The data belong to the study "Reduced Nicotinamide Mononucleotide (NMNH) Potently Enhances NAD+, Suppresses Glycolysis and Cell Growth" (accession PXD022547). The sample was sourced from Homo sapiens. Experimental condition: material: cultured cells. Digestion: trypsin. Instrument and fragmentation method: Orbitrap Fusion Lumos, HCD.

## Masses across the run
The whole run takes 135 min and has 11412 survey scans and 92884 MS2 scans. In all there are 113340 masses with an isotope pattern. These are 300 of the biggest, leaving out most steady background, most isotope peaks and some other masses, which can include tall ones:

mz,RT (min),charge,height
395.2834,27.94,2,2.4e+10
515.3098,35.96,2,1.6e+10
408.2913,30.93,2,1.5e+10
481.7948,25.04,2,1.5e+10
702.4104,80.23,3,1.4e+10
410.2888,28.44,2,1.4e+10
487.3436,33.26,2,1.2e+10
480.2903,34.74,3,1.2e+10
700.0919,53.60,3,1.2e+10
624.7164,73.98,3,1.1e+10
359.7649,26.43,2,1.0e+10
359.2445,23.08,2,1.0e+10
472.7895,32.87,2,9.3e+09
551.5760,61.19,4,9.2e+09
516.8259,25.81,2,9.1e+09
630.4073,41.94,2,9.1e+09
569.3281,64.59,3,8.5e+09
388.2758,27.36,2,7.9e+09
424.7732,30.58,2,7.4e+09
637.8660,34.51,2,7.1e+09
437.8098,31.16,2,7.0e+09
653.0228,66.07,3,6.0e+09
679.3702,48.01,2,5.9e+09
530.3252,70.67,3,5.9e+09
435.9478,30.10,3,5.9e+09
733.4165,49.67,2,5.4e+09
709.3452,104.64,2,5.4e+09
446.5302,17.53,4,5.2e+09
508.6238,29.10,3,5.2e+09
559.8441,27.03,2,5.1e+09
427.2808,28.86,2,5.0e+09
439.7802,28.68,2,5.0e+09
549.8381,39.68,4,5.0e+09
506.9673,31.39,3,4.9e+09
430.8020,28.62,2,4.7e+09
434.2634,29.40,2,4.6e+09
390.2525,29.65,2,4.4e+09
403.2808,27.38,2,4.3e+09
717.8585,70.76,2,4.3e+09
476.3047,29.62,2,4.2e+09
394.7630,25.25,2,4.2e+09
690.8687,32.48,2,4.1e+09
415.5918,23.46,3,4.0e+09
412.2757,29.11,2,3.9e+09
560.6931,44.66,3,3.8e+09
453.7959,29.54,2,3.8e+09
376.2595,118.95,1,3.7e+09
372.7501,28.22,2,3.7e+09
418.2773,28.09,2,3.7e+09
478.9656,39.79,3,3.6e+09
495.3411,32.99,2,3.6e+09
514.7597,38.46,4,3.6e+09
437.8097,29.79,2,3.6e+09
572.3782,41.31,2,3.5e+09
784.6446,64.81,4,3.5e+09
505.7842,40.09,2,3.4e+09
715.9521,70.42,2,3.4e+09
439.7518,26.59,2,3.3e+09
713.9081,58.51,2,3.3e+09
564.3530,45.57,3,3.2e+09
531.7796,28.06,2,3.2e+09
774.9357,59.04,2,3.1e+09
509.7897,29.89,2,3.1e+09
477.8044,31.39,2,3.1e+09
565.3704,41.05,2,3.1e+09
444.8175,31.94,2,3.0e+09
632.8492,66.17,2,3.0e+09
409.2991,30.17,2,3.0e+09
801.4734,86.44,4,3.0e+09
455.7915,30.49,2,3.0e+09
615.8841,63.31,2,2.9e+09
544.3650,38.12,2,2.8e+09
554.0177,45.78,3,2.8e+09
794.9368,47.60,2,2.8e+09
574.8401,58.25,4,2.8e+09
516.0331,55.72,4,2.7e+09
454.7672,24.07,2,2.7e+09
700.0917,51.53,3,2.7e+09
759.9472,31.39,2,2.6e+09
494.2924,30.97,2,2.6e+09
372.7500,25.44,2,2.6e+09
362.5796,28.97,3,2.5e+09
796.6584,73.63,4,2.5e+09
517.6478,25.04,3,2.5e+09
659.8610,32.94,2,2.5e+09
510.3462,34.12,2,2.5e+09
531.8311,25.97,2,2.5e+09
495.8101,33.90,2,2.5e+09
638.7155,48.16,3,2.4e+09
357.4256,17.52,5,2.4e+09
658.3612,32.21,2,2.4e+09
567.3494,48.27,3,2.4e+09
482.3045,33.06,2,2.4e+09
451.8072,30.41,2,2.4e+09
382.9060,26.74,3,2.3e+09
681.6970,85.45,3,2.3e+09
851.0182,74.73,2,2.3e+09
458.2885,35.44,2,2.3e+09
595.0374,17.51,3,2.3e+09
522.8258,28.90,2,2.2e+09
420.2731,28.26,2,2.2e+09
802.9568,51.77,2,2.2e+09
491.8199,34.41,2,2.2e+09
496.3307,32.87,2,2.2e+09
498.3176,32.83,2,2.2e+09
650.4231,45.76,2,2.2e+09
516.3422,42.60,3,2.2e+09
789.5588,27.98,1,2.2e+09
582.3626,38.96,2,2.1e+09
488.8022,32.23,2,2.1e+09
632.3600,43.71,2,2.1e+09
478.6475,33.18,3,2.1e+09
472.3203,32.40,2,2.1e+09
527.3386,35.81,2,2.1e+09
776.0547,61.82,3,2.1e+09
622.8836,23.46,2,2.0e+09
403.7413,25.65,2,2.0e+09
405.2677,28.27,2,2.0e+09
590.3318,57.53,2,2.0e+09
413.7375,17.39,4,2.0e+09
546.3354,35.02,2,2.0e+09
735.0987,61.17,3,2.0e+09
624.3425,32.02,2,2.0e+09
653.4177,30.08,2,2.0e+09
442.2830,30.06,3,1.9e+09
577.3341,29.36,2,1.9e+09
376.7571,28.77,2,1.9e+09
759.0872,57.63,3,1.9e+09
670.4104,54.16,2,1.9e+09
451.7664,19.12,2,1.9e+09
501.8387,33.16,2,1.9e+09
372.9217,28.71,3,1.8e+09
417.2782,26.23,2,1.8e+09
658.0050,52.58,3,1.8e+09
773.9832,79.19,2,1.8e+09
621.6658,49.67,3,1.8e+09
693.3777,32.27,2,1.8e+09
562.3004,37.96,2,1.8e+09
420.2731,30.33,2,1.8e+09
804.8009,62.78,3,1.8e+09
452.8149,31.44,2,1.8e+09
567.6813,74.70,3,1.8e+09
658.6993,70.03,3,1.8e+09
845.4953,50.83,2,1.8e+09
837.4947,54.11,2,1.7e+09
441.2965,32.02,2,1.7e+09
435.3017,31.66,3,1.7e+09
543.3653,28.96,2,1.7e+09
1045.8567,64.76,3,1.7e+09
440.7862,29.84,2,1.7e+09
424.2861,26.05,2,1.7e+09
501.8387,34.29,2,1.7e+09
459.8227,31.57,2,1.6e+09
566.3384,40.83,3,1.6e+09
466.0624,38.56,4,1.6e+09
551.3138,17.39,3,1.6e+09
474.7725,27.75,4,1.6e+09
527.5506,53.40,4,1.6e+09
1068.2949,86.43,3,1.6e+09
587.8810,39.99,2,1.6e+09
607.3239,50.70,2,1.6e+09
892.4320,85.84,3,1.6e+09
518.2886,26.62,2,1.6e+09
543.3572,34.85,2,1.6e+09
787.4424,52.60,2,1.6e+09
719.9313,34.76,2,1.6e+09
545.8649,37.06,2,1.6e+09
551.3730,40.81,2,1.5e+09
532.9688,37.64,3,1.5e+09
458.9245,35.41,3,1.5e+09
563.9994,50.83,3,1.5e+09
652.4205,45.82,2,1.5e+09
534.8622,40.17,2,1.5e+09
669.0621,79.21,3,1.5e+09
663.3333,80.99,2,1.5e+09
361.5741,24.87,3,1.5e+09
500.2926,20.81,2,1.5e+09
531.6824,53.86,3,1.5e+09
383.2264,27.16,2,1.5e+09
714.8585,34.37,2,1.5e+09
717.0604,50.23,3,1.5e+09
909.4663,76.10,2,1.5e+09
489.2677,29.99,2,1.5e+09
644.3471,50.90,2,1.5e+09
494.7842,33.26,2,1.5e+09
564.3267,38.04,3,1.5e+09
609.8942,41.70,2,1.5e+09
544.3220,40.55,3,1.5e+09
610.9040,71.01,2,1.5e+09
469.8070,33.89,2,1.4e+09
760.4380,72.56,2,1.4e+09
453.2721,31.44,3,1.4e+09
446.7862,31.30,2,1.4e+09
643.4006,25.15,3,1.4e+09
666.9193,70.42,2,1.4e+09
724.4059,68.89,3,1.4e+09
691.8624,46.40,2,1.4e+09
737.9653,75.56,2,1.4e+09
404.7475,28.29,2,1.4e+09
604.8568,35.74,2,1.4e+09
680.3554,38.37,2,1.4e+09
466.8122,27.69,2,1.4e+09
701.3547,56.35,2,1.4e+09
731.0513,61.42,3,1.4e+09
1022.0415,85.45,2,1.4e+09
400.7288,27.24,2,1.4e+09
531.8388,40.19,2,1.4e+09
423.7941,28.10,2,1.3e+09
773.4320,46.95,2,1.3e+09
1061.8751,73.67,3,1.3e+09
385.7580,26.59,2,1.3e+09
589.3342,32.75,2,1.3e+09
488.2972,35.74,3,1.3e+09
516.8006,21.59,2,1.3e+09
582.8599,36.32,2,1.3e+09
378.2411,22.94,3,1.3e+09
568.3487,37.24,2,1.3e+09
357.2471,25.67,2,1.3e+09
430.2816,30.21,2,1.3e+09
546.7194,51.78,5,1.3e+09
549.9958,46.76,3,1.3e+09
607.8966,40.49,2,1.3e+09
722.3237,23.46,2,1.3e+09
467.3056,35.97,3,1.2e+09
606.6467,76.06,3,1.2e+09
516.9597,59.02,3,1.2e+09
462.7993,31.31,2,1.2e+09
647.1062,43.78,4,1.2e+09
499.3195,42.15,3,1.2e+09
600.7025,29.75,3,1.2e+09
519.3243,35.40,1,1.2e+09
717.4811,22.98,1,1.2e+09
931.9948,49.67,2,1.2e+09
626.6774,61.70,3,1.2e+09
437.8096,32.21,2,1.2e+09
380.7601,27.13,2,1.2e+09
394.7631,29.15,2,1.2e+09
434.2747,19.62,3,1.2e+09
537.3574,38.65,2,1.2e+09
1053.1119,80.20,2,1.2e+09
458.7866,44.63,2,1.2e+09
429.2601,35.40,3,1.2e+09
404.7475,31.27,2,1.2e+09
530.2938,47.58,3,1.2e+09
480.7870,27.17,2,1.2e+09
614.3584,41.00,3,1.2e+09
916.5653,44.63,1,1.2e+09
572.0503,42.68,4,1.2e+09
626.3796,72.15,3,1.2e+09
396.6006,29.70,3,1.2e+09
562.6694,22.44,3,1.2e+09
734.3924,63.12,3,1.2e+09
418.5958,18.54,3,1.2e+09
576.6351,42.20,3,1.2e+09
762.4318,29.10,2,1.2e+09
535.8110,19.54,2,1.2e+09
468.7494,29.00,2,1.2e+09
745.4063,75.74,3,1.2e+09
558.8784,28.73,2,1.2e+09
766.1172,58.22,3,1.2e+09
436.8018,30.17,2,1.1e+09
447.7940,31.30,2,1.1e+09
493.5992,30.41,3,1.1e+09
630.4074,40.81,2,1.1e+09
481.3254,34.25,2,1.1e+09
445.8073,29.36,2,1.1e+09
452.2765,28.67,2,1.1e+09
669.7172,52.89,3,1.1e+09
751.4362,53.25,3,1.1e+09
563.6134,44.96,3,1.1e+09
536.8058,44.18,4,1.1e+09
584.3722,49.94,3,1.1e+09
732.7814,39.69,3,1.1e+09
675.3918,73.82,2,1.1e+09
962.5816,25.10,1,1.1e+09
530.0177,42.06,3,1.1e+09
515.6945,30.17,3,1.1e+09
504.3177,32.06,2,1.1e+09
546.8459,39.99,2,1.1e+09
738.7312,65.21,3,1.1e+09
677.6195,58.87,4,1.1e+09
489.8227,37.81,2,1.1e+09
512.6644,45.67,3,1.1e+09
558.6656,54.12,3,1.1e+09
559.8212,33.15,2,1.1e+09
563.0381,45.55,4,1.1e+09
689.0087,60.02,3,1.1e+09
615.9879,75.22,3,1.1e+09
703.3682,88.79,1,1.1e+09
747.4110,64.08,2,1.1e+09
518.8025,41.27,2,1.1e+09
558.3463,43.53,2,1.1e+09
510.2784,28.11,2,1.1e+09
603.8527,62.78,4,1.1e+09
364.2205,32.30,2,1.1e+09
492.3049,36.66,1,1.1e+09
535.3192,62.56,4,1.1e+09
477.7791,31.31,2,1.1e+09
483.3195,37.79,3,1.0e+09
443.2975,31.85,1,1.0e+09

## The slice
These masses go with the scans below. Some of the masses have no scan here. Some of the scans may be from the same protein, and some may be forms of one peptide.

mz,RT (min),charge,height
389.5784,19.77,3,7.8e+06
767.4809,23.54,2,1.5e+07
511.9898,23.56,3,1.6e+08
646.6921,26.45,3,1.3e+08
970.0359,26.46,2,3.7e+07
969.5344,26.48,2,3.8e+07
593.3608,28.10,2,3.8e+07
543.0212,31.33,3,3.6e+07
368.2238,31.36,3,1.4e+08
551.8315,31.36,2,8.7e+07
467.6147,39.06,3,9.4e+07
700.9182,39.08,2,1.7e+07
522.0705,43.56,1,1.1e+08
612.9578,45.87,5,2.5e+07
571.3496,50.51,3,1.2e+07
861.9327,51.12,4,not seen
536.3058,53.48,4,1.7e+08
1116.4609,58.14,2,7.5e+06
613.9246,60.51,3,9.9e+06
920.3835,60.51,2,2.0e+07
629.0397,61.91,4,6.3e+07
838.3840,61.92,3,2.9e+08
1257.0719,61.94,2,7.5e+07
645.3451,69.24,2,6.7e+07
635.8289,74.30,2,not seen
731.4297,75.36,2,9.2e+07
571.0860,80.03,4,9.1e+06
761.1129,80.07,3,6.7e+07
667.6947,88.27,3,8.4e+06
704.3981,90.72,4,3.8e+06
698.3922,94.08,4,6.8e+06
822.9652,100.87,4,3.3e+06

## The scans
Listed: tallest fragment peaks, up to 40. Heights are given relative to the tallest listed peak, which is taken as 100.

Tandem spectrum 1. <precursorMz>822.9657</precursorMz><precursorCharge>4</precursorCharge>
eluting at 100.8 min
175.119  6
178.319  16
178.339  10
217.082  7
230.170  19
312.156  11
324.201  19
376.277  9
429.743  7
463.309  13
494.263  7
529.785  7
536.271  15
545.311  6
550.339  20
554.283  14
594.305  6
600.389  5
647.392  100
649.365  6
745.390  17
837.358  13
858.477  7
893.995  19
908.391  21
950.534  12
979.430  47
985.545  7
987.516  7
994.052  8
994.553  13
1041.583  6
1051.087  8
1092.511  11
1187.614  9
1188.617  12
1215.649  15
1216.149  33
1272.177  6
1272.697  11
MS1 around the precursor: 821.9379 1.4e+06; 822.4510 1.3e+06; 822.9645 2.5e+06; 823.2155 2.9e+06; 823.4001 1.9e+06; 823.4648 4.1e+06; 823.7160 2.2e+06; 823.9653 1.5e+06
Ions assigned: [(376.28, "y1 +K(tmt)"), (463.31, "y2 +S"), (550.34, "y3 +S"), (647.39, "y4 +P"), (324.20, "y4^2"), (545.31, "b3 +(tmt)-ISD"), (745.39, "b5 +AE"), (858.48, "b6 +L"), (987.52, "b7 +E"), (1187.61, "b9 +AE"), (894.00, "b12^2 +LEK(tmt)"), (950.53, "b13^2 +L"), (994.05, "b14^2 +S"), (1215.65, "b19^2"), (1272.18, "b20^2 +L"), (985.55, "b14-NH3^2"), (1041.58, "b15-H2O^2"), (217.08, "int(SE)"), (600.39, "int(LEK(tmt))"), (230.17, "cleaved tag"), (994.55, "b14^2 M+1"), (1188.62, "b9 M+1"), (1216.15, "b19^2 M+1")]
Leading candidate: (tmt)-ISDAELEAELEK(tmt)LSLSEGGLVPSSK(tmt) (confidence 99%)
Source protein: Charged multivesicular body protein 7 (CHMP7, Q8WUX9)

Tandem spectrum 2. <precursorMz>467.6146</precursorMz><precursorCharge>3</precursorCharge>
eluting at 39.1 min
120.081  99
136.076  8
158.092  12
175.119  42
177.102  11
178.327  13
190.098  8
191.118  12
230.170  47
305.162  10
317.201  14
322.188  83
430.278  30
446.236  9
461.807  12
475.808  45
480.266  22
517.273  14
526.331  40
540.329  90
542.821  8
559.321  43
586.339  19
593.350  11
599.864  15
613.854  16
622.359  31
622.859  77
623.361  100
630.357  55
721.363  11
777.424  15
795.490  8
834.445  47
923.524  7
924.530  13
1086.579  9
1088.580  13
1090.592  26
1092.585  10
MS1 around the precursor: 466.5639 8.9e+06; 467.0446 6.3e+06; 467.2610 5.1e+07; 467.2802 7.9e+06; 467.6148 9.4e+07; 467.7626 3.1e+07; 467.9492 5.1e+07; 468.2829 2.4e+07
Ions assigned: [(175.12, "y1 +R"), (322.19, "y2 +F"), (542.82, "y6^2"), (317.20, "b1 +(tmt)-S"), (480.27, "b2 +Y"), (593.35, "b3 +L"), (475.81, "b4^2 +K(tmt)"), (540.33, "b5^2 +E"), (158.09, "y1-NH3"), (305.16, "y2-NH3"), (120.08, "imm(F)"), (136.08, "imm(Y)"), (230.17, "cleaved tag")]
Leading candidate: (tmt)-SYLK(tmt)EFR (confidence 99%)
Source protein: Very-long-chain enoyl-CoA reductase (TECR, Q9NZ01)

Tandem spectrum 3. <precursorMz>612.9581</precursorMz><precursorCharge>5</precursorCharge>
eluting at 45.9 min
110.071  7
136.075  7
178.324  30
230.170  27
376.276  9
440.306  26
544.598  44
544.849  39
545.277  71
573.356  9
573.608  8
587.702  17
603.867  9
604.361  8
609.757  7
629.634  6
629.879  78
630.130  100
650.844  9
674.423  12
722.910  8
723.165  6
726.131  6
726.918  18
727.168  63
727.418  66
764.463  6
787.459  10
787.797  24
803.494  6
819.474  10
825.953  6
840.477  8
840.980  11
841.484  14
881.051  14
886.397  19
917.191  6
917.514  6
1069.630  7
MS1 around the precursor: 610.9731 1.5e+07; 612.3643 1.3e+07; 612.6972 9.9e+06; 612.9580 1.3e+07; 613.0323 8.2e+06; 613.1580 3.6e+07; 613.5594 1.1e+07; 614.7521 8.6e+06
Ions assigned: [(376.28, "y1 +K(tmt)"), (440.31, "y5^3"), (881.05, "y9^2"), (587.70, "y9^3"), (545.28, "b3 +(tmt)-EAD"), (886.40, "b6 +PED"), (650.84, "b8^2 +GK(tmt)"), (230.17, "cleaved tag")]
Leading candidate: (tmt)-EADPEDGK(tmt)PVMDK(tmt)VK(tmt)EK(tmt) (confidence 90%)
Source protein: Calpastatin (CAST, P20810)

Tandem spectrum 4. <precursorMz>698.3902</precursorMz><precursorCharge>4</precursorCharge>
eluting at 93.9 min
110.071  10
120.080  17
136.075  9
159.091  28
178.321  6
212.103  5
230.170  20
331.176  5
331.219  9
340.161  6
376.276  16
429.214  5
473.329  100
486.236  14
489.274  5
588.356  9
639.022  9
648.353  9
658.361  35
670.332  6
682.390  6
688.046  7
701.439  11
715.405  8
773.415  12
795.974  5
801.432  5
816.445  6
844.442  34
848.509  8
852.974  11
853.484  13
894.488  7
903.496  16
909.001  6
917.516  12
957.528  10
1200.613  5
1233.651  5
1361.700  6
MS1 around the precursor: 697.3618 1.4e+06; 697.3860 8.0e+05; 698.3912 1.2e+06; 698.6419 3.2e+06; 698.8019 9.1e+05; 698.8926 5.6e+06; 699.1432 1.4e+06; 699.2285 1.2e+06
Ions assigned: [(376.28, "y1 +K(tmt)"), (473.33, "y2 +P"), (588.36, "y3 +D"), (701.44, "y4 +L"), (848.51, "y5 +F"), (795.97, "y9^2"), (853.48, "y10^2 +D"), (917.52, "y11^2 +Q"), (331.22, "b1 +(tmt)-T"), (658.36, "b4 +PTE"), (844.44, "b5 +W"), (957.53, "b6 +I"), (1200.61, "b8 +QD"), (852.97, "b10^2 +FK(tmt)"), (903.50, "b11^2 +T"), (648.35, "b12^3 +H"), (773.42, "b15^3 +FLD"), (909.00, "y11-NH3^2"), (894.49, "b11-H2O^2"), (816.45, "a5"), (429.21, "int(EWI)"), (110.07, "imm(H)"), (120.08, "imm(F)"), (159.09, "imm(W)"), (230.17, "cleaved tag")]
Leading candidate: (tmt)-TPTEWIQDFK(tmt)THFLDPK(tmt) (confidence 99%)
Source protein: Acyl-coenzyme A thioesterase THEM4 (THEM4, Q5T1C6)

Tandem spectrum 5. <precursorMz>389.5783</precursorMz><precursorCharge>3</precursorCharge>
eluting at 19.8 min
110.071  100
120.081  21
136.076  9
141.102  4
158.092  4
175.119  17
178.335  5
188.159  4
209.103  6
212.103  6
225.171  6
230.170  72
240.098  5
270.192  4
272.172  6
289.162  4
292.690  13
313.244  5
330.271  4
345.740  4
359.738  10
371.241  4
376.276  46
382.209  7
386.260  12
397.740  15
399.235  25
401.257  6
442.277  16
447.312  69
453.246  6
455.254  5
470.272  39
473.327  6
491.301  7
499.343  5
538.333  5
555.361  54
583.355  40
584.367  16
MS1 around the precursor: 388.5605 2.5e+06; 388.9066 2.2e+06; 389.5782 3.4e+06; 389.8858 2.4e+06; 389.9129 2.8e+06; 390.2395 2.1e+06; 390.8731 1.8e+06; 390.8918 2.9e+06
Ions assigned: [(376.28, "y1 +K(tmt)"), (447.31, "y2 +A"), (584.37, "y3 +H"), (292.69, "y3^2"), (270.19, "b2 +RI"), (399.24, "b3 +E"), (470.27, "b4 +A"), (583.36, "b5 +L"), (382.21, "b3-NH3"), (453.25, "b4-NH3"), (371.24, "a3"), (442.28, "a4"), (555.36, "a5"), (209.10, "int(HA)"), (110.07, "imm(H)"), (230.17, "cleaved tag")]
Leading candidate: RIEALHAK(tmt) (confidence 99%)
Source protein: Charged multivesicular body protein 7 (CHMP7, Q8WUX9)

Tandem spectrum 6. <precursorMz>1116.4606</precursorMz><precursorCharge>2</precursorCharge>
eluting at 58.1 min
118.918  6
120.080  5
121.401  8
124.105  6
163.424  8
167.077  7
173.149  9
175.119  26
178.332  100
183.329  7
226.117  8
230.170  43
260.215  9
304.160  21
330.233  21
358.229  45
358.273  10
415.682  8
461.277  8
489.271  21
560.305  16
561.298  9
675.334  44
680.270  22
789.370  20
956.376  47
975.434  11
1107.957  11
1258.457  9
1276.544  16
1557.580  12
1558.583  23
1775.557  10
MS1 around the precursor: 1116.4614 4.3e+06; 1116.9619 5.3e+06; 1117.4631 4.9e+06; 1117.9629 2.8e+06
Ions assigned: [(175.12, "y1 +R"), (304.16, "y2 +E"), (680.27, "y5 +SC(cam)E"), (956.38, "y7 +FE"), (1557.58, "y13"), (358.23, "b1 +(tmt)-Q"), (489.27, "b2 +M"), (560.31, "b3 +A"), (675.33, "b4 +D"), (789.37, "b6 +GG"), (1276.54, "b10"), (330.23, "a1"), (461.28, "a2"), (1107.96, "parent-NH3^2"), (120.08, "imm(F)"), (230.17, "cleaved tag"), (1558.58, "y13 M+1")]
Leading candidate: (tmt)-QMADGGWGEDFESC(cam)EER (confidence 99%)
Source protein: Lanosterol synthase (LSS, P48449)

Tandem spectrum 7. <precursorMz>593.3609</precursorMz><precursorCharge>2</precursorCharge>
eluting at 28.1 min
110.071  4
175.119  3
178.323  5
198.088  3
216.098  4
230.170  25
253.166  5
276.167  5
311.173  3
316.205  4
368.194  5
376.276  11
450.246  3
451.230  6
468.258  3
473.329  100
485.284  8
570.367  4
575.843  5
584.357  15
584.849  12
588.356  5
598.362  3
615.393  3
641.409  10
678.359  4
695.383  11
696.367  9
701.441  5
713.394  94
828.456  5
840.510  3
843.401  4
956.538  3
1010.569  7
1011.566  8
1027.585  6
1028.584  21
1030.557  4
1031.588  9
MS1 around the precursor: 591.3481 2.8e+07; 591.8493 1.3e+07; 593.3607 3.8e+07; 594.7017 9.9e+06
Ions assigned: [(376.28, "y1 +K(tmt)"), (473.33, "y2 +P"), (588.36, "y3 +D"), (701.44, "y4 +L"), (216.10, "b2 +QS"), (485.28, "b4 +LR"), (598.36, "b5 +L"), (713.39, "b6 +D"), (840.51, "y5-NH3"), (198.09, "b2-H2O"), (311.17, "b3-H2O"), (468.26, "b4-NH3"), (695.38, "b6-H2O"), (696.37, "b6-NH3"), (584.36, "parent-H2O^2"), (584.85, "parent-NH3^2"), (230.17, "cleaved tag")]
Leading candidate: QSLRLDPK(tmt) (confidence 99%)
Source protein: Very-long-chain enoyl-CoA reductase (TECR, Q9NZ01)

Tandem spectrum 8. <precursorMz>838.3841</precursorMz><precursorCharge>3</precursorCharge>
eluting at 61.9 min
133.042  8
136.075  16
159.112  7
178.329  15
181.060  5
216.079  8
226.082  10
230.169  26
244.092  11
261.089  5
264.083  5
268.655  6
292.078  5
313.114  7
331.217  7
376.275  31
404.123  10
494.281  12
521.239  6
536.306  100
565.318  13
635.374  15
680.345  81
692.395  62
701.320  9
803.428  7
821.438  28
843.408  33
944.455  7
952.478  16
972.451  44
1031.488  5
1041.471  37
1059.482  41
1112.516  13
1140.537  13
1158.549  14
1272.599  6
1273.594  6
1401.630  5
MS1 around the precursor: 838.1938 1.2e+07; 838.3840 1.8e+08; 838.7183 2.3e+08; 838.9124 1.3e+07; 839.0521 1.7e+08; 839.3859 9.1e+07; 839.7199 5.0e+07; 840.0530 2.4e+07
Ions assigned: [(376.28, "y1 +K(tmt)"), (536.31, "y2 +C(cam)"), (268.66, "y2^2"), (635.37, "y3 +V"), (692.40, "y4 +G"), (821.44, "y5 +E"), (952.48, "y6 +M"), (1112.52, "y7 +C(cam)"), (331.22, "b1 +(tmt)-T"), (494.28, "b2 +Y"), (565.32, "b3 +A"), (680.35, "b4 +D"), (843.41, "b5 +Y"), (972.45, "b6 +E"), (1059.48, "b7 +S"), (1158.55, "b8 +V"), (1272.60, "b9 +N"), (1401.63, "b10 +E"), (803.43, "y5-H2O"), (1041.47, "b7-H2O"), (1140.54, "b8-H2O"), (944.46, "a6"), (1031.49, "a7"), (226.08, "int(NE-H2O)"), (244.09, "int(NE)"), (261.09, "int(ME)"), (264.08, "int(C(cam)M-CO)"), (292.08, "int(C(cam)M)"), (404.12, "int(NEC(cam))"), (133.04, "imm(C(cam))"), (136.08, "imm(Y)"), (230.17, "cleaved tag"), (1273.59, "b9 M+1")]
Leading candidate: (tmt)-TYADYESVNEC(cam)MEGVC(cam)K(tmt) (confidence 99%)
Source protein: Enhancer of rudimentary homolog (ERH, P84090)

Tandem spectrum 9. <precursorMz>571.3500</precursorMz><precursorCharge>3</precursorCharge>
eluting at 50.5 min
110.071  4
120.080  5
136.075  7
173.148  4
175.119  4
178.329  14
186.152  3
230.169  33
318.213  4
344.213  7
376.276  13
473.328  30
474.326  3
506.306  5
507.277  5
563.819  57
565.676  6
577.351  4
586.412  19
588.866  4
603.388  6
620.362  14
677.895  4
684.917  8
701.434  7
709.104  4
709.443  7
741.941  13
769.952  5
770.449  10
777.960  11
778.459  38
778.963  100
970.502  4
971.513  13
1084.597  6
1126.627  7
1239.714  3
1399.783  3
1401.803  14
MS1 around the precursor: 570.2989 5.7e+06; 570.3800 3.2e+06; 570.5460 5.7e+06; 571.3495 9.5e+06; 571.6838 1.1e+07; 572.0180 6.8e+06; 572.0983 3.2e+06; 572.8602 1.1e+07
Ions assigned: [(376.28, "y1 +K(tmt)"), (473.33, "y2 +P"), (586.41, "y3 +L"), (701.43, "y4 +D"), (603.39, "y6^2 +FK(tmt)"), (684.92, "y7^2 +Y"), (344.21, "b1 +(tmt)-N"), (507.28, "b2 +Y"), (506.31, "b4^2 +FK(tmt)"), (1126.63, "b5 +D"), (563.82, "b5^2"), (1239.71, "b6 +L"), (620.36, "b6^2"), (565.68, "parent-NH3^3"), (120.08, "imm(F)"), (136.08, "imm(Y)"), (230.17, "cleaved tag")]
Leading candidate: (tmt)-NYFK(tmt)DLPK(tmt) (confidence 99%)
Source protein: Lanosterol synthase (LSS, P48449)

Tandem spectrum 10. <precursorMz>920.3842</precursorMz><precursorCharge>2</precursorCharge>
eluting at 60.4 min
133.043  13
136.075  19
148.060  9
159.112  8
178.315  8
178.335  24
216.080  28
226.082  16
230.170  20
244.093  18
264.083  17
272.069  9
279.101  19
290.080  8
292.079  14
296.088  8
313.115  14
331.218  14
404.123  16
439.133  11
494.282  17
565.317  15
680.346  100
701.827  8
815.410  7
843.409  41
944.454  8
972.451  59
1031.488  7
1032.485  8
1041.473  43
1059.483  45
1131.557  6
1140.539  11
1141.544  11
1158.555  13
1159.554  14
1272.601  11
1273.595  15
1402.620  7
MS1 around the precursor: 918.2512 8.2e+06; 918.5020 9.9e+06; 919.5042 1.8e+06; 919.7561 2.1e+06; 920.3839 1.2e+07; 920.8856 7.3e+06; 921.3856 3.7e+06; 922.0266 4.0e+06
Compared with scan 8, this peptide measures about 673.38 Da lighter. Shared peaks include scan 8's b2, b3, b4, b5, b6, b7, b8 and b9. Moved by the same mass: scan 8's y5 to 148.06 (y1 here), y6 to 279.10 (y2 here), y7 to 439.13 (y3 here).
Ions assigned: [(148.06, "y1 +E"), (279.10, "y2 +M"), (439.13, "y3 +C(cam)"), (331.22, "b1 +(tmt)-T"), (494.28, "b2 +Y"), (565.32, "b3 +A"), (680.35, "b4 +D"), (843.41, "b5 +Y"), (972.45, "b6 +E"), (1059.48, "b7 +S"), (1158.56, "b8 +V"), (1272.60, "b9 +N"), (1041.47, "b7-H2O"), (1140.54, "b8-H2O"), (815.41, "a5"), (944.45, "a6"), (1031.49, "a7"), (226.08, "int(NE-H2O)"), (244.09, "int(NE)"), (264.08, "int(C(cam)M-CO)"), (272.07, "int(EC(cam)-H2O)"), (290.08, "int(EC(cam))"), (292.08, "int(C(cam)M)"), (404.12, "int(NEC(cam))"), (133.04, "imm(C(cam))"), (136.08, "imm(Y)"), (230.17, "cleaved tag"), (1032.49, "a7 M+1"), (1141.54, "b8-H2O M+1"), (1159.55, "b8 M+1"), (1273.60, "b9 M+1")]
Leading candidate: (tmt)-TYADYESVNEC(cam)ME (confidence 99%)
Source protein: Enhancer of rudimentary homolog (ERH, P84090)

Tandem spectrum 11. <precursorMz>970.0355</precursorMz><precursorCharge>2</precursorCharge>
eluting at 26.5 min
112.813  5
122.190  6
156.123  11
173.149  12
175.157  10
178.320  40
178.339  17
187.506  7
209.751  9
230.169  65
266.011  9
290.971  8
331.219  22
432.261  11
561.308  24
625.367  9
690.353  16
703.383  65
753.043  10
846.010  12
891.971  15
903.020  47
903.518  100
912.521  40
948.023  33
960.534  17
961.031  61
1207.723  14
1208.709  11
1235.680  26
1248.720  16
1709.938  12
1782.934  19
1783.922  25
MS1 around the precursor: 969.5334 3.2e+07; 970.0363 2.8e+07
Ions assigned: [(703.38, "y4"), (1248.72, "y7 +TSK(tmt)"), (331.22, "b1 +(tmt)-T"), (432.26, "b2 +T"), (561.31, "b3 +E"), (690.35, "b4 +E"), (1235.68, "b7 +TSK(tmt)"), (903.02, "b10^2 +PK(tmt)D"), (960.53, "parent-H2O^2"), (961.03, "parent-NH3^2"), (230.17, "cleaved tag"), (903.52, "b10^2 M+1")]
Leading candidate: (tmt)-TTEETSK(tmt)PK(tmt)DD as its M+1 isotope (confidence 99%)
Source protein: Calpastatin (CAST, P20810)

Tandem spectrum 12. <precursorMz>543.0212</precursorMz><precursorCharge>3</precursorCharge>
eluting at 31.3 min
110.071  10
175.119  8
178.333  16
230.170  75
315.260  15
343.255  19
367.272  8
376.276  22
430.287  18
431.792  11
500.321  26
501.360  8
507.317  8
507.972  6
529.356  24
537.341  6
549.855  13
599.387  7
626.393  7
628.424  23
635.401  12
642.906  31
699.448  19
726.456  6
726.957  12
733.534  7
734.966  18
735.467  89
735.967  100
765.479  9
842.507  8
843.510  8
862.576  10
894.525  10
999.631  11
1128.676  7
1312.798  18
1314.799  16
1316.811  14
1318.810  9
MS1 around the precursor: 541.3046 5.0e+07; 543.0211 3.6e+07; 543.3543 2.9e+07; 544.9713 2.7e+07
Ions assigned: [(376.28, "y1 +K(tmt)"), (733.53, "y2 +K(tmt)"), (367.27, "y2^2"), (862.58, "y3 +E"), (431.79, "y3^2"), (999.63, "y4 +H"), (500.32, "y4^2"), (549.86, "y5^2 +V"), (599.39, "y6^2 +V"), (642.91, "y7^2 +S"), (343.26, "b1 +(tmt)-L"), (430.29, "b2 +S"), (529.36, "b3 +V"), (628.42, "b4 +V"), (765.48, "b5 +H"), (894.53, "b6 +E"), (626.39, "b7^2 +K(tmt)"), (315.26, "a1"), (501.36, "a3"), (537.34, "parent-NH3^3"), (110.07, "imm(H)"), (230.17, "cleaved tag")]
Leading candidate: (tmt)-LSVVHEK(tmt)K(tmt) (confidence 99%)
Source protein: Calpastatin (CAST, P20810)

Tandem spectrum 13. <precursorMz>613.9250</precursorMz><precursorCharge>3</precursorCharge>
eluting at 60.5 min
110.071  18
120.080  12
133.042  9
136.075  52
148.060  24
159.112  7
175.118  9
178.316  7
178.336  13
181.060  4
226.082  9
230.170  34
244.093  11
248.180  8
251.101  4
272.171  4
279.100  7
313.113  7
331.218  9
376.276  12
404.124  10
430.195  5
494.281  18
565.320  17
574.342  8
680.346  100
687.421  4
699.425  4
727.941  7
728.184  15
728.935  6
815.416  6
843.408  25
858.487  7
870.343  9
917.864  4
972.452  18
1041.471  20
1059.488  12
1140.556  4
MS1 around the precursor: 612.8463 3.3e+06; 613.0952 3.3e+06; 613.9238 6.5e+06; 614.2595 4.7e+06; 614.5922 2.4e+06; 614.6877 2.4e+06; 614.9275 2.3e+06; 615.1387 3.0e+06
The same neutral mass as scan 10, at another charge and at about the same time. Shared peaks include scan 10's b2, b3, b4, b5, b6, b7, y1 and y2.
Ions assigned: [(148.06, "y1 +E"), (279.10, "y2 +M"), (331.22, "b1 +(tmt)-T"), (494.28, "b2 +Y"), (565.32, "b3 +A"), (680.35, "b4 +D"), (843.41, "b5 +Y"), (972.45, "b6 +E"), (1059.49, "b7 +S"), (1041.47, "b7-H2O"), (815.42, "a5"), (226.08, "int(NE-H2O)"), (244.09, "int(NE)"), (404.12, "int(NEC(cam))"), (430.20, "int(ESVN)"), (133.04, "imm(C(cam))"), (136.08, "imm(Y)"), (230.17, "cleaved tag")]
Leading candidate: (tmt)-TYADYESVNEC(cam)ME (confidence 99%)
Source protein: Enhancer of rudimentary homolog (ERH, P84090)

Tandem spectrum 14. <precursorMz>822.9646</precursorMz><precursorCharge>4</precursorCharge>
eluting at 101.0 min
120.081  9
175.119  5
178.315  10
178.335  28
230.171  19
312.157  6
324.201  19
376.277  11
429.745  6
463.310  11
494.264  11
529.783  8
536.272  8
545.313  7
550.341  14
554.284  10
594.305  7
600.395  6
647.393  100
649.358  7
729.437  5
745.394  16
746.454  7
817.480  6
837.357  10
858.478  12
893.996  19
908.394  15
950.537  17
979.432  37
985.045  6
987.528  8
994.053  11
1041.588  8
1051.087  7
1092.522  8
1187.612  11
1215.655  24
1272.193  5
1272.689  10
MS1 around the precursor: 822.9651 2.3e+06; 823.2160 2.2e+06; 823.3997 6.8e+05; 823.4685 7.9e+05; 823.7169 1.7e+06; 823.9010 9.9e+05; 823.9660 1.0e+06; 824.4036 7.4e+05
Same precursor as scan 1 and at about the same time. Recurring here: scan 1's b14^2, b19^2, b20^2, y1, y2, y3, y4 and y4^2.
Ions assigned: [(376.28, "y1 +K(tmt)"), (463.31, "y2 +S"), (550.34, "y3 +S"), (647.39, "y4 +P"), (324.20, "y4^2"), (746.45, "y5 +V"), (545.31, "b3 +(tmt)-ISD"), (745.39, "b5 +AE"), (858.48, "b6 +L"), (987.53, "b7 +E"), (1187.61, "b9 +AE"), (894.00, "b12^2 +LEK(tmt)"), (950.54, "b13^2 +L"), (994.05, "b14^2 +S"), (1215.66, "b19^2"), (1272.19, "b20^2 +L"), (729.44, "y5-NH3"), (985.05, "b14-H2O^2"), (1041.59, "b15-H2O^2"), (600.40, "int(LEK(tmt))"), (230.17, "cleaved tag"), (1272.69, "b20^2 M+1")]
Leading candidate: (tmt)-ISDAELEAELEK(tmt)LSLSEGGLVPSSK(tmt) (confidence 99%)
Source protein: Charged multivesicular body protein 7 (CHMP7, Q8WUX9)

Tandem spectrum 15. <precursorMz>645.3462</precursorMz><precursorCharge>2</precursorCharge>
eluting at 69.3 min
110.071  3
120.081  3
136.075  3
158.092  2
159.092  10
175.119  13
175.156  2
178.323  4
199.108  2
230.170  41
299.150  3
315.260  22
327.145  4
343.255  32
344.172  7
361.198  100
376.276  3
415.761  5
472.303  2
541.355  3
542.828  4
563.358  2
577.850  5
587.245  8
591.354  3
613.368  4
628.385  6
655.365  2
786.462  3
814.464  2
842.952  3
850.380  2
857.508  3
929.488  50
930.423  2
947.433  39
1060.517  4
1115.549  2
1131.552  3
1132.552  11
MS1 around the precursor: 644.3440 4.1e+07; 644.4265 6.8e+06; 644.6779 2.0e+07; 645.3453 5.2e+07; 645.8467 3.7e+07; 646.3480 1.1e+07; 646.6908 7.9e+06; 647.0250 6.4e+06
Ions assigned: [(175.12, "y1 +R"), (361.20, "y2 +W"), (850.38, "y6"), (947.43, "y7 +P"), (343.26, "b1 +(tmt)-L"), (541.36, "b3 +PT"), (628.39, "b4 +S"), (814.46, "b5 +W"), (929.49, "b6 +D"), (158.09, "y1-NH3"), (344.17, "y2-NH3"), (930.42, "y7-NH3"), (315.26, "a1"), (199.11, "int(PT)"), (587.25, "int(PTSWD)"), (159.09, "imm(W)"), (230.17, "cleaved tag")]
Leading candidate: (tmt)-LPTSWDWR (confidence 99%)
Source protein: Dipeptidyl peptidase 1 (CTSC, P53634)

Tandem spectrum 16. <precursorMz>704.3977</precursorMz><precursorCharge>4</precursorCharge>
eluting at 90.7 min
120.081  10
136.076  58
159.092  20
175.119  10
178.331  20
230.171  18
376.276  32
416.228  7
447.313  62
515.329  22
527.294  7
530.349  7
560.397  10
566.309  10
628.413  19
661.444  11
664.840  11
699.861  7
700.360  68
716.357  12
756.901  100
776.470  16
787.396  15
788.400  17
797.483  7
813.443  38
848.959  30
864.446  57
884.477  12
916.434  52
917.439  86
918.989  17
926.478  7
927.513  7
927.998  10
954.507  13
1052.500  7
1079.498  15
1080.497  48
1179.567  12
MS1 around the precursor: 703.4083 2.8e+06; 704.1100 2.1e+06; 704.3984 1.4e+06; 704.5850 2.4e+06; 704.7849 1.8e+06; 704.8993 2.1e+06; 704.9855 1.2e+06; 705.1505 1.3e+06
Ions assigned: none
Leading candidate: no peptide assigned

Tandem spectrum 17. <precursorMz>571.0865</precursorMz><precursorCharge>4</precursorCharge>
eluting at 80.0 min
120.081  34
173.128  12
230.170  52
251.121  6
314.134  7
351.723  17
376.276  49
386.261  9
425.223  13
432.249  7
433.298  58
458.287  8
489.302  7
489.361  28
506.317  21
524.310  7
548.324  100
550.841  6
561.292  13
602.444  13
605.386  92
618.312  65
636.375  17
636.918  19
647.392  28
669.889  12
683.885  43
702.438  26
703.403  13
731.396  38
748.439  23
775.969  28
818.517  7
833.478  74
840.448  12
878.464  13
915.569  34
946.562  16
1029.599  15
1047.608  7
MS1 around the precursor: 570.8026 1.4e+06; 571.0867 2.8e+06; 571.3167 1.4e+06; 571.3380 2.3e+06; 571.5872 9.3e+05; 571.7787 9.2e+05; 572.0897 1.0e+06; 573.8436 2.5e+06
Ions assigned: [(376.28, "y1 +K(tmt)"), (489.36, "y2 +L"), (602.44, "y3 +L"), (818.52, "y5 +SE"), (915.57, "y6 +P"), (458.29, "y6^2"), (636.92, "y7^2 +K(tmt)"), (702.44, "y8^2 +M"), (775.97, "y9^2 +F"), (432.25, "b2 +(tmt)-AM"), (561.29, "b3 +E"), (618.31, "b4 +G"), (731.40, "b5 +I"), (878.46, "b6 +F"), (683.89, "b8^2 +MK(tmt)"), (840.45, "b11^2 +PSE"), (703.40, "a5"), (314.13, "int(PSE)"), (489.30, "int(MK(tmt))"), (636.38, "int(FMK(tmt))"), (120.08, "imm(F)"), (230.17, "cleaved tag")]
Leading candidate: (tmt)-AMEGIFMK(tmt)PSELLK(tmt) (confidence 99%)
Source protein: Stromal cell-derived factor 2 (SDF2, Q99470)

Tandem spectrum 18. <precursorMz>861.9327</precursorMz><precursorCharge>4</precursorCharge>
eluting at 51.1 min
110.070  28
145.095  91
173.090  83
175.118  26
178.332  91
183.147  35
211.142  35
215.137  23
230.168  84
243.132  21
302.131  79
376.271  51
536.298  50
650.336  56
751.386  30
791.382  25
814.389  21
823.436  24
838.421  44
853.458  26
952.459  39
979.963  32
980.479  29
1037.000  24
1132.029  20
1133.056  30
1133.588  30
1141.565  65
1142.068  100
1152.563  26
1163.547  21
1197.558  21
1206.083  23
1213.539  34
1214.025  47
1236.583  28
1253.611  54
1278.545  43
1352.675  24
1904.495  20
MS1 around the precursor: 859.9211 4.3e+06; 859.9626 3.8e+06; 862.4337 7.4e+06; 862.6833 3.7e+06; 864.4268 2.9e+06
Ions assigned: [(376.27, "y1 +K(tmt)"), (536.30, "y2 +C(cam)"), (650.34, "y3 +N"), (751.39, "y4 +T"), (838.42, "y5 +S"), (952.46, "y6 +N"), (1152.56, "y8 +TV"), (1253.61, "y9 +T"), (1352.68, "y10 +V"), (979.96, "y16^2"), (1141.57, "y19^2 +PII"), (1206.08, "y20^2 +E"), (173.09, "b2 +TA"), (302.13, "b3 +E"), (1236.58, "y9-NH3"), (1133.06, "y19-NH3^2"), (145.10, "a2"), (183.15, "int(PI-CO)"), (211.14, "int(PI)"), (215.14, "int(TL)"), (243.13, "int(EL)"), (110.07, "imm(H)"), (230.17, "cleaved tag"), (1142.07, "y19^2 M+1")]
Leading candidate: TAELSGSSSTLEPIISSSAHHVTTVNSTNC(cam)K(tmt) (confidence 90%)
Source protein: Nuclear pore complex protein Nup153 (NUP153, P49790)

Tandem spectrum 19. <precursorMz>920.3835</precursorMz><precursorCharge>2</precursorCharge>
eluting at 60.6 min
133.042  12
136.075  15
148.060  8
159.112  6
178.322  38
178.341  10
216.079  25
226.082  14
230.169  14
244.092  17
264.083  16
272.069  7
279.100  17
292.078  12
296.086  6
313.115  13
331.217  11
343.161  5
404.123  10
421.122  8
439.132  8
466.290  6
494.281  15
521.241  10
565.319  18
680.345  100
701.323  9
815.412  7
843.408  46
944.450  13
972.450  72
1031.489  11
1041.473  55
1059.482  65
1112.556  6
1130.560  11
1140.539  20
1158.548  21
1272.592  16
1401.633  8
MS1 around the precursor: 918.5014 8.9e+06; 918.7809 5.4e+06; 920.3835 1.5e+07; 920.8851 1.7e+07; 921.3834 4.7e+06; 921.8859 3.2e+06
The same neutral mass as scan 13, in a different charge state and at about the same time. Shared peaks include scan 13's b2, b3, b4, b5, b6, b7, y1 and y2.
Ions assigned: [(148.06, "y1 +E"), (279.10, "y2 +M"), (439.13, "y3 +C(cam)"), (331.22, "b1 +(tmt)-T"), (494.28, "b2 +Y"), (565.32, "b3 +A"), (680.35, "b4 +D"), (843.41, "b5 +Y"), (972.45, "b6 +E"), (1059.48, "b7 +S"), (1158.55, "b8 +V"), (1272.59, "b9 +N"), (1401.63, "b10 +E"), (421.12, "y3-H2O"), (1041.47, "b7-H2O"), (1140.54, "b8-H2O"), (466.29, "a2"), (815.41, "a5"), (944.45, "a6"), (1031.49, "a7"), (1130.56, "a8"), (226.08, "int(NE-H2O)"), (244.09, "int(NE)"), (264.08, "int(C(cam)M-CO)"), (292.08, "int(C(cam)M)"), (343.16, "int(VNE)"), (404.12, "int(NEC(cam))"), (133.04, "imm(C(cam))"), (136.08, "imm(Y)"), (230.17, "cleaved tag")]
Leading candidate: (tmt)-TYADYESVNEC(cam)ME (confidence 99%)
Source protein: Enhancer of rudimentary homolog (ERH, P84090)

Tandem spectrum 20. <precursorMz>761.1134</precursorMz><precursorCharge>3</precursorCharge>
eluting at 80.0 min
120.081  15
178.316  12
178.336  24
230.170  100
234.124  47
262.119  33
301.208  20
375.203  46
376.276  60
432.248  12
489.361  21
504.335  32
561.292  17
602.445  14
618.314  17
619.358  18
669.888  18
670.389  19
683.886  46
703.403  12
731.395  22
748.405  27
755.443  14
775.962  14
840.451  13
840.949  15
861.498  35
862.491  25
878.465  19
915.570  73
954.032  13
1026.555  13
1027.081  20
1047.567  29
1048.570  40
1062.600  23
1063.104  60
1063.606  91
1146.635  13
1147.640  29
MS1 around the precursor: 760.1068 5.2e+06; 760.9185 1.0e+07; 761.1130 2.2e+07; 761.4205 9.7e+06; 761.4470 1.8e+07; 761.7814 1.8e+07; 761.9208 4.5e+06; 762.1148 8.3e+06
The same neutral mass as scan 17, in a different charge state and at about the same time. The peaks in common include scan 17's b5, b6, b8^2, b11^2, y1, y2, y3 and y6.
Ions assigned: [(376.28, "y1 +K(tmt)"), (489.36, "y2 +L"), (602.45, "y3 +L"), (915.57, "y6 +PSE"), (301.21, "b1 +(tmt)-A"), (432.25, "b2 +M"), (561.29, "b3 +E"), (618.31, "b4 +G"), (731.40, "b5 +I"), (878.47, "b6 +F"), (683.89, "b8^2 +MK(tmt)"), (840.45, "b11^2 +PSE"), (703.40, "a5"), (755.44, "parent-NH3^3"), (120.08, "imm(F)"), (230.17, "cleaved tag"), (840.95, "b11^2 M+1")]
Leading candidate: (tmt)-AMEGIFMK(tmt)PSELLK(tmt) (confidence 99%)
Source protein: Stromal cell-derived factor 2 (SDF2, Q99470)

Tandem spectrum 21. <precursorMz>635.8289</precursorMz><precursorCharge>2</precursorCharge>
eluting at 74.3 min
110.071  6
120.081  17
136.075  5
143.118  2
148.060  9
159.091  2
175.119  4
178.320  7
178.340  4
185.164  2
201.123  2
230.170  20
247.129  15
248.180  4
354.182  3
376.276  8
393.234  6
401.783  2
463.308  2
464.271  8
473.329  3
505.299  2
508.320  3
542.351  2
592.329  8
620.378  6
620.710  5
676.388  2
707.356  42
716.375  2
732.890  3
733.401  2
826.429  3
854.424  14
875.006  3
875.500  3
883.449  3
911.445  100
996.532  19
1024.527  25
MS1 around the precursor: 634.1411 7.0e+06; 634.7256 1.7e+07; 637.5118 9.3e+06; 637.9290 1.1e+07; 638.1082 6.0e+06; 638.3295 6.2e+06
Ions assigned: [(148.06, "y1 +E"), (247.13, "y2 +V"), (393.23, "b1 +(tmt)-Y"), (464.27, "b2 +A"), (592.33, "b3 +Q"), (707.36, "b4 +D"), (854.42, "b5 +F"), (911.45, "b6 +G"), (1024.53, "b7 +L"), (826.43, "a5"), (883.45, "a6"), (996.53, "a7"), (120.08, "imm(F)"), (136.08, "imm(Y)"), (230.17, "cleaved tag")]
Leading candidate: (tmt)-YAQDFGLVE (confidence 99%)
Source protein: Dipeptidyl peptidase 1 (CTSC, P53634)

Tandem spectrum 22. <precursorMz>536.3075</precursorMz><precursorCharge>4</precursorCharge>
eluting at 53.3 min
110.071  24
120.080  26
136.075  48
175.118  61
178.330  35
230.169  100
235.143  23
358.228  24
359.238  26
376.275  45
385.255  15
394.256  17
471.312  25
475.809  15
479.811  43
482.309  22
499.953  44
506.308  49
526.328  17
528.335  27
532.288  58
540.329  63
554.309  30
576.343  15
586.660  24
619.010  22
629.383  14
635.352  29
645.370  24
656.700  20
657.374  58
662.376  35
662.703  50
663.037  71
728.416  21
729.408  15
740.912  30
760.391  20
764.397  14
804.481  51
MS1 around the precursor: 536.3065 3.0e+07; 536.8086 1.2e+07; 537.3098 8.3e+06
Compared with scan 2, the neutral mass is about 741.38 Da heavier. The peaks in common include that scan's b4^2, b5^2 and y1.
Ions assigned: [(175.12, "y1 +R"), (385.26, "y3 +PL"), (482.31, "y4 +P"), (645.37, "y5 +Y"), (532.29, "y8^2 +FRD"), (475.81, "b4^2"), (540.33, "b5^2 +E"), (499.95, "b8^3 +FRD"), (554.31, "b9^3 +Y"), (586.66, "b10^3 +P"), (619.01, "b11^3 +P"), (656.70, "b12^3 +L"), (740.91, "b8-NH3^2"), (120.08, "imm(F)"), (136.08, "imm(Y)"), (230.17, "cleaved tag")]
Leading candidate: (tmt)-SYLK(tmt)EFRDYPPLR (confidence 99%)
Source protein: Very-long-chain enoyl-CoA reductase (TECR, Q9NZ01)

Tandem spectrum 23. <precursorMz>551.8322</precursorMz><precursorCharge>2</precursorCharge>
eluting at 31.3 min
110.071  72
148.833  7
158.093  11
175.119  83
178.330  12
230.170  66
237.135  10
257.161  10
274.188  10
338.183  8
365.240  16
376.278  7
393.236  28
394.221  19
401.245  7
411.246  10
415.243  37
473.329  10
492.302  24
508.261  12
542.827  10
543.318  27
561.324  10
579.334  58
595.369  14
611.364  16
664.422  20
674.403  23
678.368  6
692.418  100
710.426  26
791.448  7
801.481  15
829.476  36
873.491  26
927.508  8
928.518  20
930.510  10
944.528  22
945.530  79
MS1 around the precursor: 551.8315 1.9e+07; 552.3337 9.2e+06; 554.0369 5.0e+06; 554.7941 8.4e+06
Ions assigned: [(175.12, "y1 +R"), (274.19, "y2 +V"), (411.25, "y3 +H"), (611.36, "y5 +SL"), (710.43, "y6 +V"), (393.24, "b1 +(tmt)-Y"), (492.30, "b2 +V"), (579.33, "b3 +S"), (692.42, "b4 +L"), (829.48, "b5 +H"), (415.24, "b5^2"), (158.09, "y1-NH3"), (257.16, "y2-NH3"), (394.22, "y3-NH3"), (561.32, "b3-H2O"), (674.40, "b4-H2O"), (365.24, "a1"), (664.42, "a4"), (801.48, "a5"), (542.83, "parent-H2O^2"), (543.32, "parent-NH3^2"), (237.14, "int(HV)"), (338.18, "int(SLH)"), (110.07, "imm(H)"), (230.17, "cleaved tag")]
Leading candidate: (tmt)-YVSLHVR (confidence 99%)
Source protein: N-alpha-acetyltransferase 10 (NAA10, P41227) (or a close relative)

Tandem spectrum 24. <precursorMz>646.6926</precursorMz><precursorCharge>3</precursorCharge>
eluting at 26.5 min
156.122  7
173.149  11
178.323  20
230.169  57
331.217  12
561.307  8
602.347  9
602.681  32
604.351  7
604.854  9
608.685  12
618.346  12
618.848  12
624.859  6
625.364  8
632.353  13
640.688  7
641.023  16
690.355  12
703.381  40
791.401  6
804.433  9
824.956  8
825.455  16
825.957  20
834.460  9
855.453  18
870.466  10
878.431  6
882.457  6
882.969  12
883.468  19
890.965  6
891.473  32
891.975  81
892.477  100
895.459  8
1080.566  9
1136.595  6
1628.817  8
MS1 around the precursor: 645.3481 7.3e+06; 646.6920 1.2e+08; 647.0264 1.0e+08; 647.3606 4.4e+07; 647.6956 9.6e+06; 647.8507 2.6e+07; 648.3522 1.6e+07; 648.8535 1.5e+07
Ions assigned: [(703.38, "y4"), (624.86, "y7^2 +TSK(tmt)"), (804.43, "y10^2 +TEE"), (331.22, "b1 +(tmt)-T"), (561.31, "b3 +TE"), (690.36, "b4 +E"), (791.40, "b5 +T"), (878.43, "b6 +S"), (618.35, "b7^2 +K(tmt)"), (640.69, "parent-H2O^3"), (641.02, "parent-NH3^3"), (230.17, "cleaved tag"), (618.85, "b7^2 M+1"), (625.36, "y7^2 M+1")]
Leading candidate: (tmt)-TTEETSK(tmt)PK(tmt)DD (confidence 99%)
Source protein: Calpastatin (CAST, P20810)

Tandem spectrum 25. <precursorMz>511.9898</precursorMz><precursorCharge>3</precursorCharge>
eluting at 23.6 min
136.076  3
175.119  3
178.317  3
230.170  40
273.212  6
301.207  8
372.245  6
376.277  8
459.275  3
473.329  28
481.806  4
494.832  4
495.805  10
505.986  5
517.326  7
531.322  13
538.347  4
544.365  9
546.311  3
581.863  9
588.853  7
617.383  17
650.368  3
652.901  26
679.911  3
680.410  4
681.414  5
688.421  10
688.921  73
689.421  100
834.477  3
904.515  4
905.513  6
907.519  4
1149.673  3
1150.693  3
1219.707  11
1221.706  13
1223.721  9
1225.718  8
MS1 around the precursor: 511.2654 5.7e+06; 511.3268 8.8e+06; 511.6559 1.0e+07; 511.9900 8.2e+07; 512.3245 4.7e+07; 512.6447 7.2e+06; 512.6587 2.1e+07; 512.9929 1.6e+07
Ions assigned: [(376.28, "y1 +K(tmt)"), (473.33, "y2 +P"), (544.37, "y3 +A"), (494.83, "y5^2 +SK(tmt)"), (538.35, "y6^2 +S"), (581.86, "y7^2 +S"), (617.38, "y8^2 +A"), (301.21, "b1 +(tmt)-A"), (372.25, "b2 +A"), (459.28, "b3 +S"), (546.31, "b4 +S"), (495.81, "b6^2 +SK(tmt)"), (531.32, "b7^2 +A"), (273.21, "a1"), (505.99, "parent-H2O^3"), (230.17, "cleaved tag")]
Leading candidate: (tmt)-AASSSK(tmt)APK(tmt) (confidence 99%)
Source protein: Calpastatin (CAST, P20810)

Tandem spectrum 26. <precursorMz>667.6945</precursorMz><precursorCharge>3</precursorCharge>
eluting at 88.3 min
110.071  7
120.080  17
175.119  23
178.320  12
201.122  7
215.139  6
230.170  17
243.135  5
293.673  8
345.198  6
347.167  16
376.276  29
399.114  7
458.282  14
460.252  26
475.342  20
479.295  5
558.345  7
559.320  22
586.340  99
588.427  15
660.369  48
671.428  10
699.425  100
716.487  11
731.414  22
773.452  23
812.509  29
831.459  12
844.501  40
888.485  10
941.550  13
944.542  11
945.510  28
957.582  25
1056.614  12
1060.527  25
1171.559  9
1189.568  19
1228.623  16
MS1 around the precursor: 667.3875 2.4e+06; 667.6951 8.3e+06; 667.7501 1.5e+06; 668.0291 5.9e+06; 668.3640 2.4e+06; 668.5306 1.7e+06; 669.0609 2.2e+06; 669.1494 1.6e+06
Ions assigned: [(175.12, "y1 +R"), (347.17, "y3 +GD"), (460.25, "y4 +I"), (559.32, "y5 +V"), (660.37, "y6 +T"), (773.45, "y7 +L"), (888.49, "y8 +D"), (945.51, "y9 +G"), (1060.53, "y10 +D"), (1189.57, "y11 +E"), (345.20, "b1 +(tmt)-D"), (458.28, "b2 +L"), (586.34, "b3 +Q"), (699.43, "b4 +L"), (812.51, "b5 +L"), (941.55, "b6 +E"), (1228.62, "b9 +DGD"), (1171.56, "y11-H2O"), (558.35, "a3"), (671.43, "a4"), (201.12, "int(TV)"), (215.14, "int(LT)"), (243.14, "int(LE)"), (230.17, "cleaved tag")]
Leading candidate: (tmt)-DLQLLEDGDLTVIGDR (confidence 99%)
Source protein: ATP-binding cassette sub-family C member 4 (ABCC4, O15439)

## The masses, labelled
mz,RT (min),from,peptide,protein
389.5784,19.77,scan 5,RIEALHAK(tmt),CHMP7
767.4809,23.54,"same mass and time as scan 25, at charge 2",(tmt)-AASSSK(tmt)APK(tmt),CAST
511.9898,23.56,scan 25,(tmt)-AASSSK(tmt)APK(tmt),CAST
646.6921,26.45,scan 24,(tmt)-TTEETSK(tmt)PK(tmt)DD,CAST
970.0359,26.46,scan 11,(tmt)-TTEETSK(tmt)PK(tmt)DD as its M+1 isotope,CAST
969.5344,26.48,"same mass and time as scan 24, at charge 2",(tmt)-TTEETSK(tmt)PK(tmt)DD,CAST
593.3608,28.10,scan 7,QSLRLDPK(tmt),TECR
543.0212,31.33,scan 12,(tmt)-LSVVHEK(tmt)K(tmt),CAST
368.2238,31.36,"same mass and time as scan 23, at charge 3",(tmt)-YVSLHVR,NAA10 (or a close relative)
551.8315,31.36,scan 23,(tmt)-YVSLHVR,NAA10 (or a close relative)
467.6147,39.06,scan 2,(tmt)-SYLK(tmt)EFR,TECR
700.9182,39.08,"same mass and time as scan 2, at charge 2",(tmt)-SYLK(tmt)EFR,TECR
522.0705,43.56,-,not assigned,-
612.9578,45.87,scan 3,(tmt)-EADPEDGK(tmt)PVMDK(tmt)VK(tmt)EK(tmt),CAST
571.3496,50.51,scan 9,(tmt)-NYFK(tmt)DLPK(tmt),LSS
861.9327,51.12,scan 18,TAELSGSSSTLEPIISSSAHHVTTVNSTNC(cam)K(tmt),NUP153
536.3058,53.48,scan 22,(tmt)-SYLK(tmt)EFRDYPPLR,TECR
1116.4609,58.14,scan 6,(tmt)-QMADGGWGEDFESC(cam)EER,LSS
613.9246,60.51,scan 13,(tmt)-TYADYESVNEC(cam)ME,ERH
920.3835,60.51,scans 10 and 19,(tmt)-TYADYESVNEC(cam)ME,ERH
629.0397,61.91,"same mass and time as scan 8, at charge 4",(tmt)-TYADYESVNEC(cam)MEGVC(cam)K(tmt),ERH
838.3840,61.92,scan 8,(tmt)-TYADYESVNEC(cam)MEGVC(cam)K(tmt),ERH
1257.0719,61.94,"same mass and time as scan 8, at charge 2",(tmt)-TYADYESVNEC(cam)MEGVC(cam)K(tmt),ERH
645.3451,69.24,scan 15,(tmt)-LPTSWDWR,CTSC
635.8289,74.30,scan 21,(tmt)-YAQDFGLVE,CTSC
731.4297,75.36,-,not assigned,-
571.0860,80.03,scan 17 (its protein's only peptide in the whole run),(tmt)-AMEGIFMK(tmt)PSELLK(tmt),SDF2 (rests on one peptide)
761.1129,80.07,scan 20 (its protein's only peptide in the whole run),(tmt)-AMEGIFMK(tmt)PSELLK(tmt),SDF2 (rests on one peptide)
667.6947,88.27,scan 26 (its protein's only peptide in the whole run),(tmt)-DLQLLEDGDLTVIGDR,ABCC4 (rests on one peptide)
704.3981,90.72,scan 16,not assigned,-
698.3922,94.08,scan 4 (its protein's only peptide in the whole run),(tmt)-TPTEWIQDFK(tmt)THFLDPK(tmt),THEM4 (rests on one peptide)
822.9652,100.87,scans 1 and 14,(tmt)-ISDAELEAELEK(tmt)LSLSEGGLVPSSK(tmt),CHMP7

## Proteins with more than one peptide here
- Scans 1, 5 and 14: 2 peptides of Charged multivesicular body protein 7 (CHMP7, Q8WUX9). These scans cover residues 294-301 and 416-440 of its 453 residues.
- Scans 2, 7 and 22: 3 peptides of Very-long-chain enoyl-CoA reductase (TECR, Q9NZ01). These scans cover residues 48-55 and 288-300 of its 308 residues.
- Scans 3, 11, 12, 24 and 25: 4 peptides of Calpastatin (CAST, P20810). These scans cover residues 44-51, 445-461, 679-687 and 698-708 of its 708 residues.
- Scans 6 and 9: 2 peptides of Lanosterol synthase (LSS, P48449). These scans cover residues 62-69 and 623-639 of its 732 residues.
- Scans 8, 10, 13 and 19: 2 peptides of Enhancer of rudimentary homolog (ERH, P84090). These scans cover residues 18-34 of its 104 residues.
- Scans 15 and 21: 2 peptides of Dipeptidyl peptidase 1 (CTSC, P53634). These scans cover residues 231-238 and 310-318 of its 463 residues.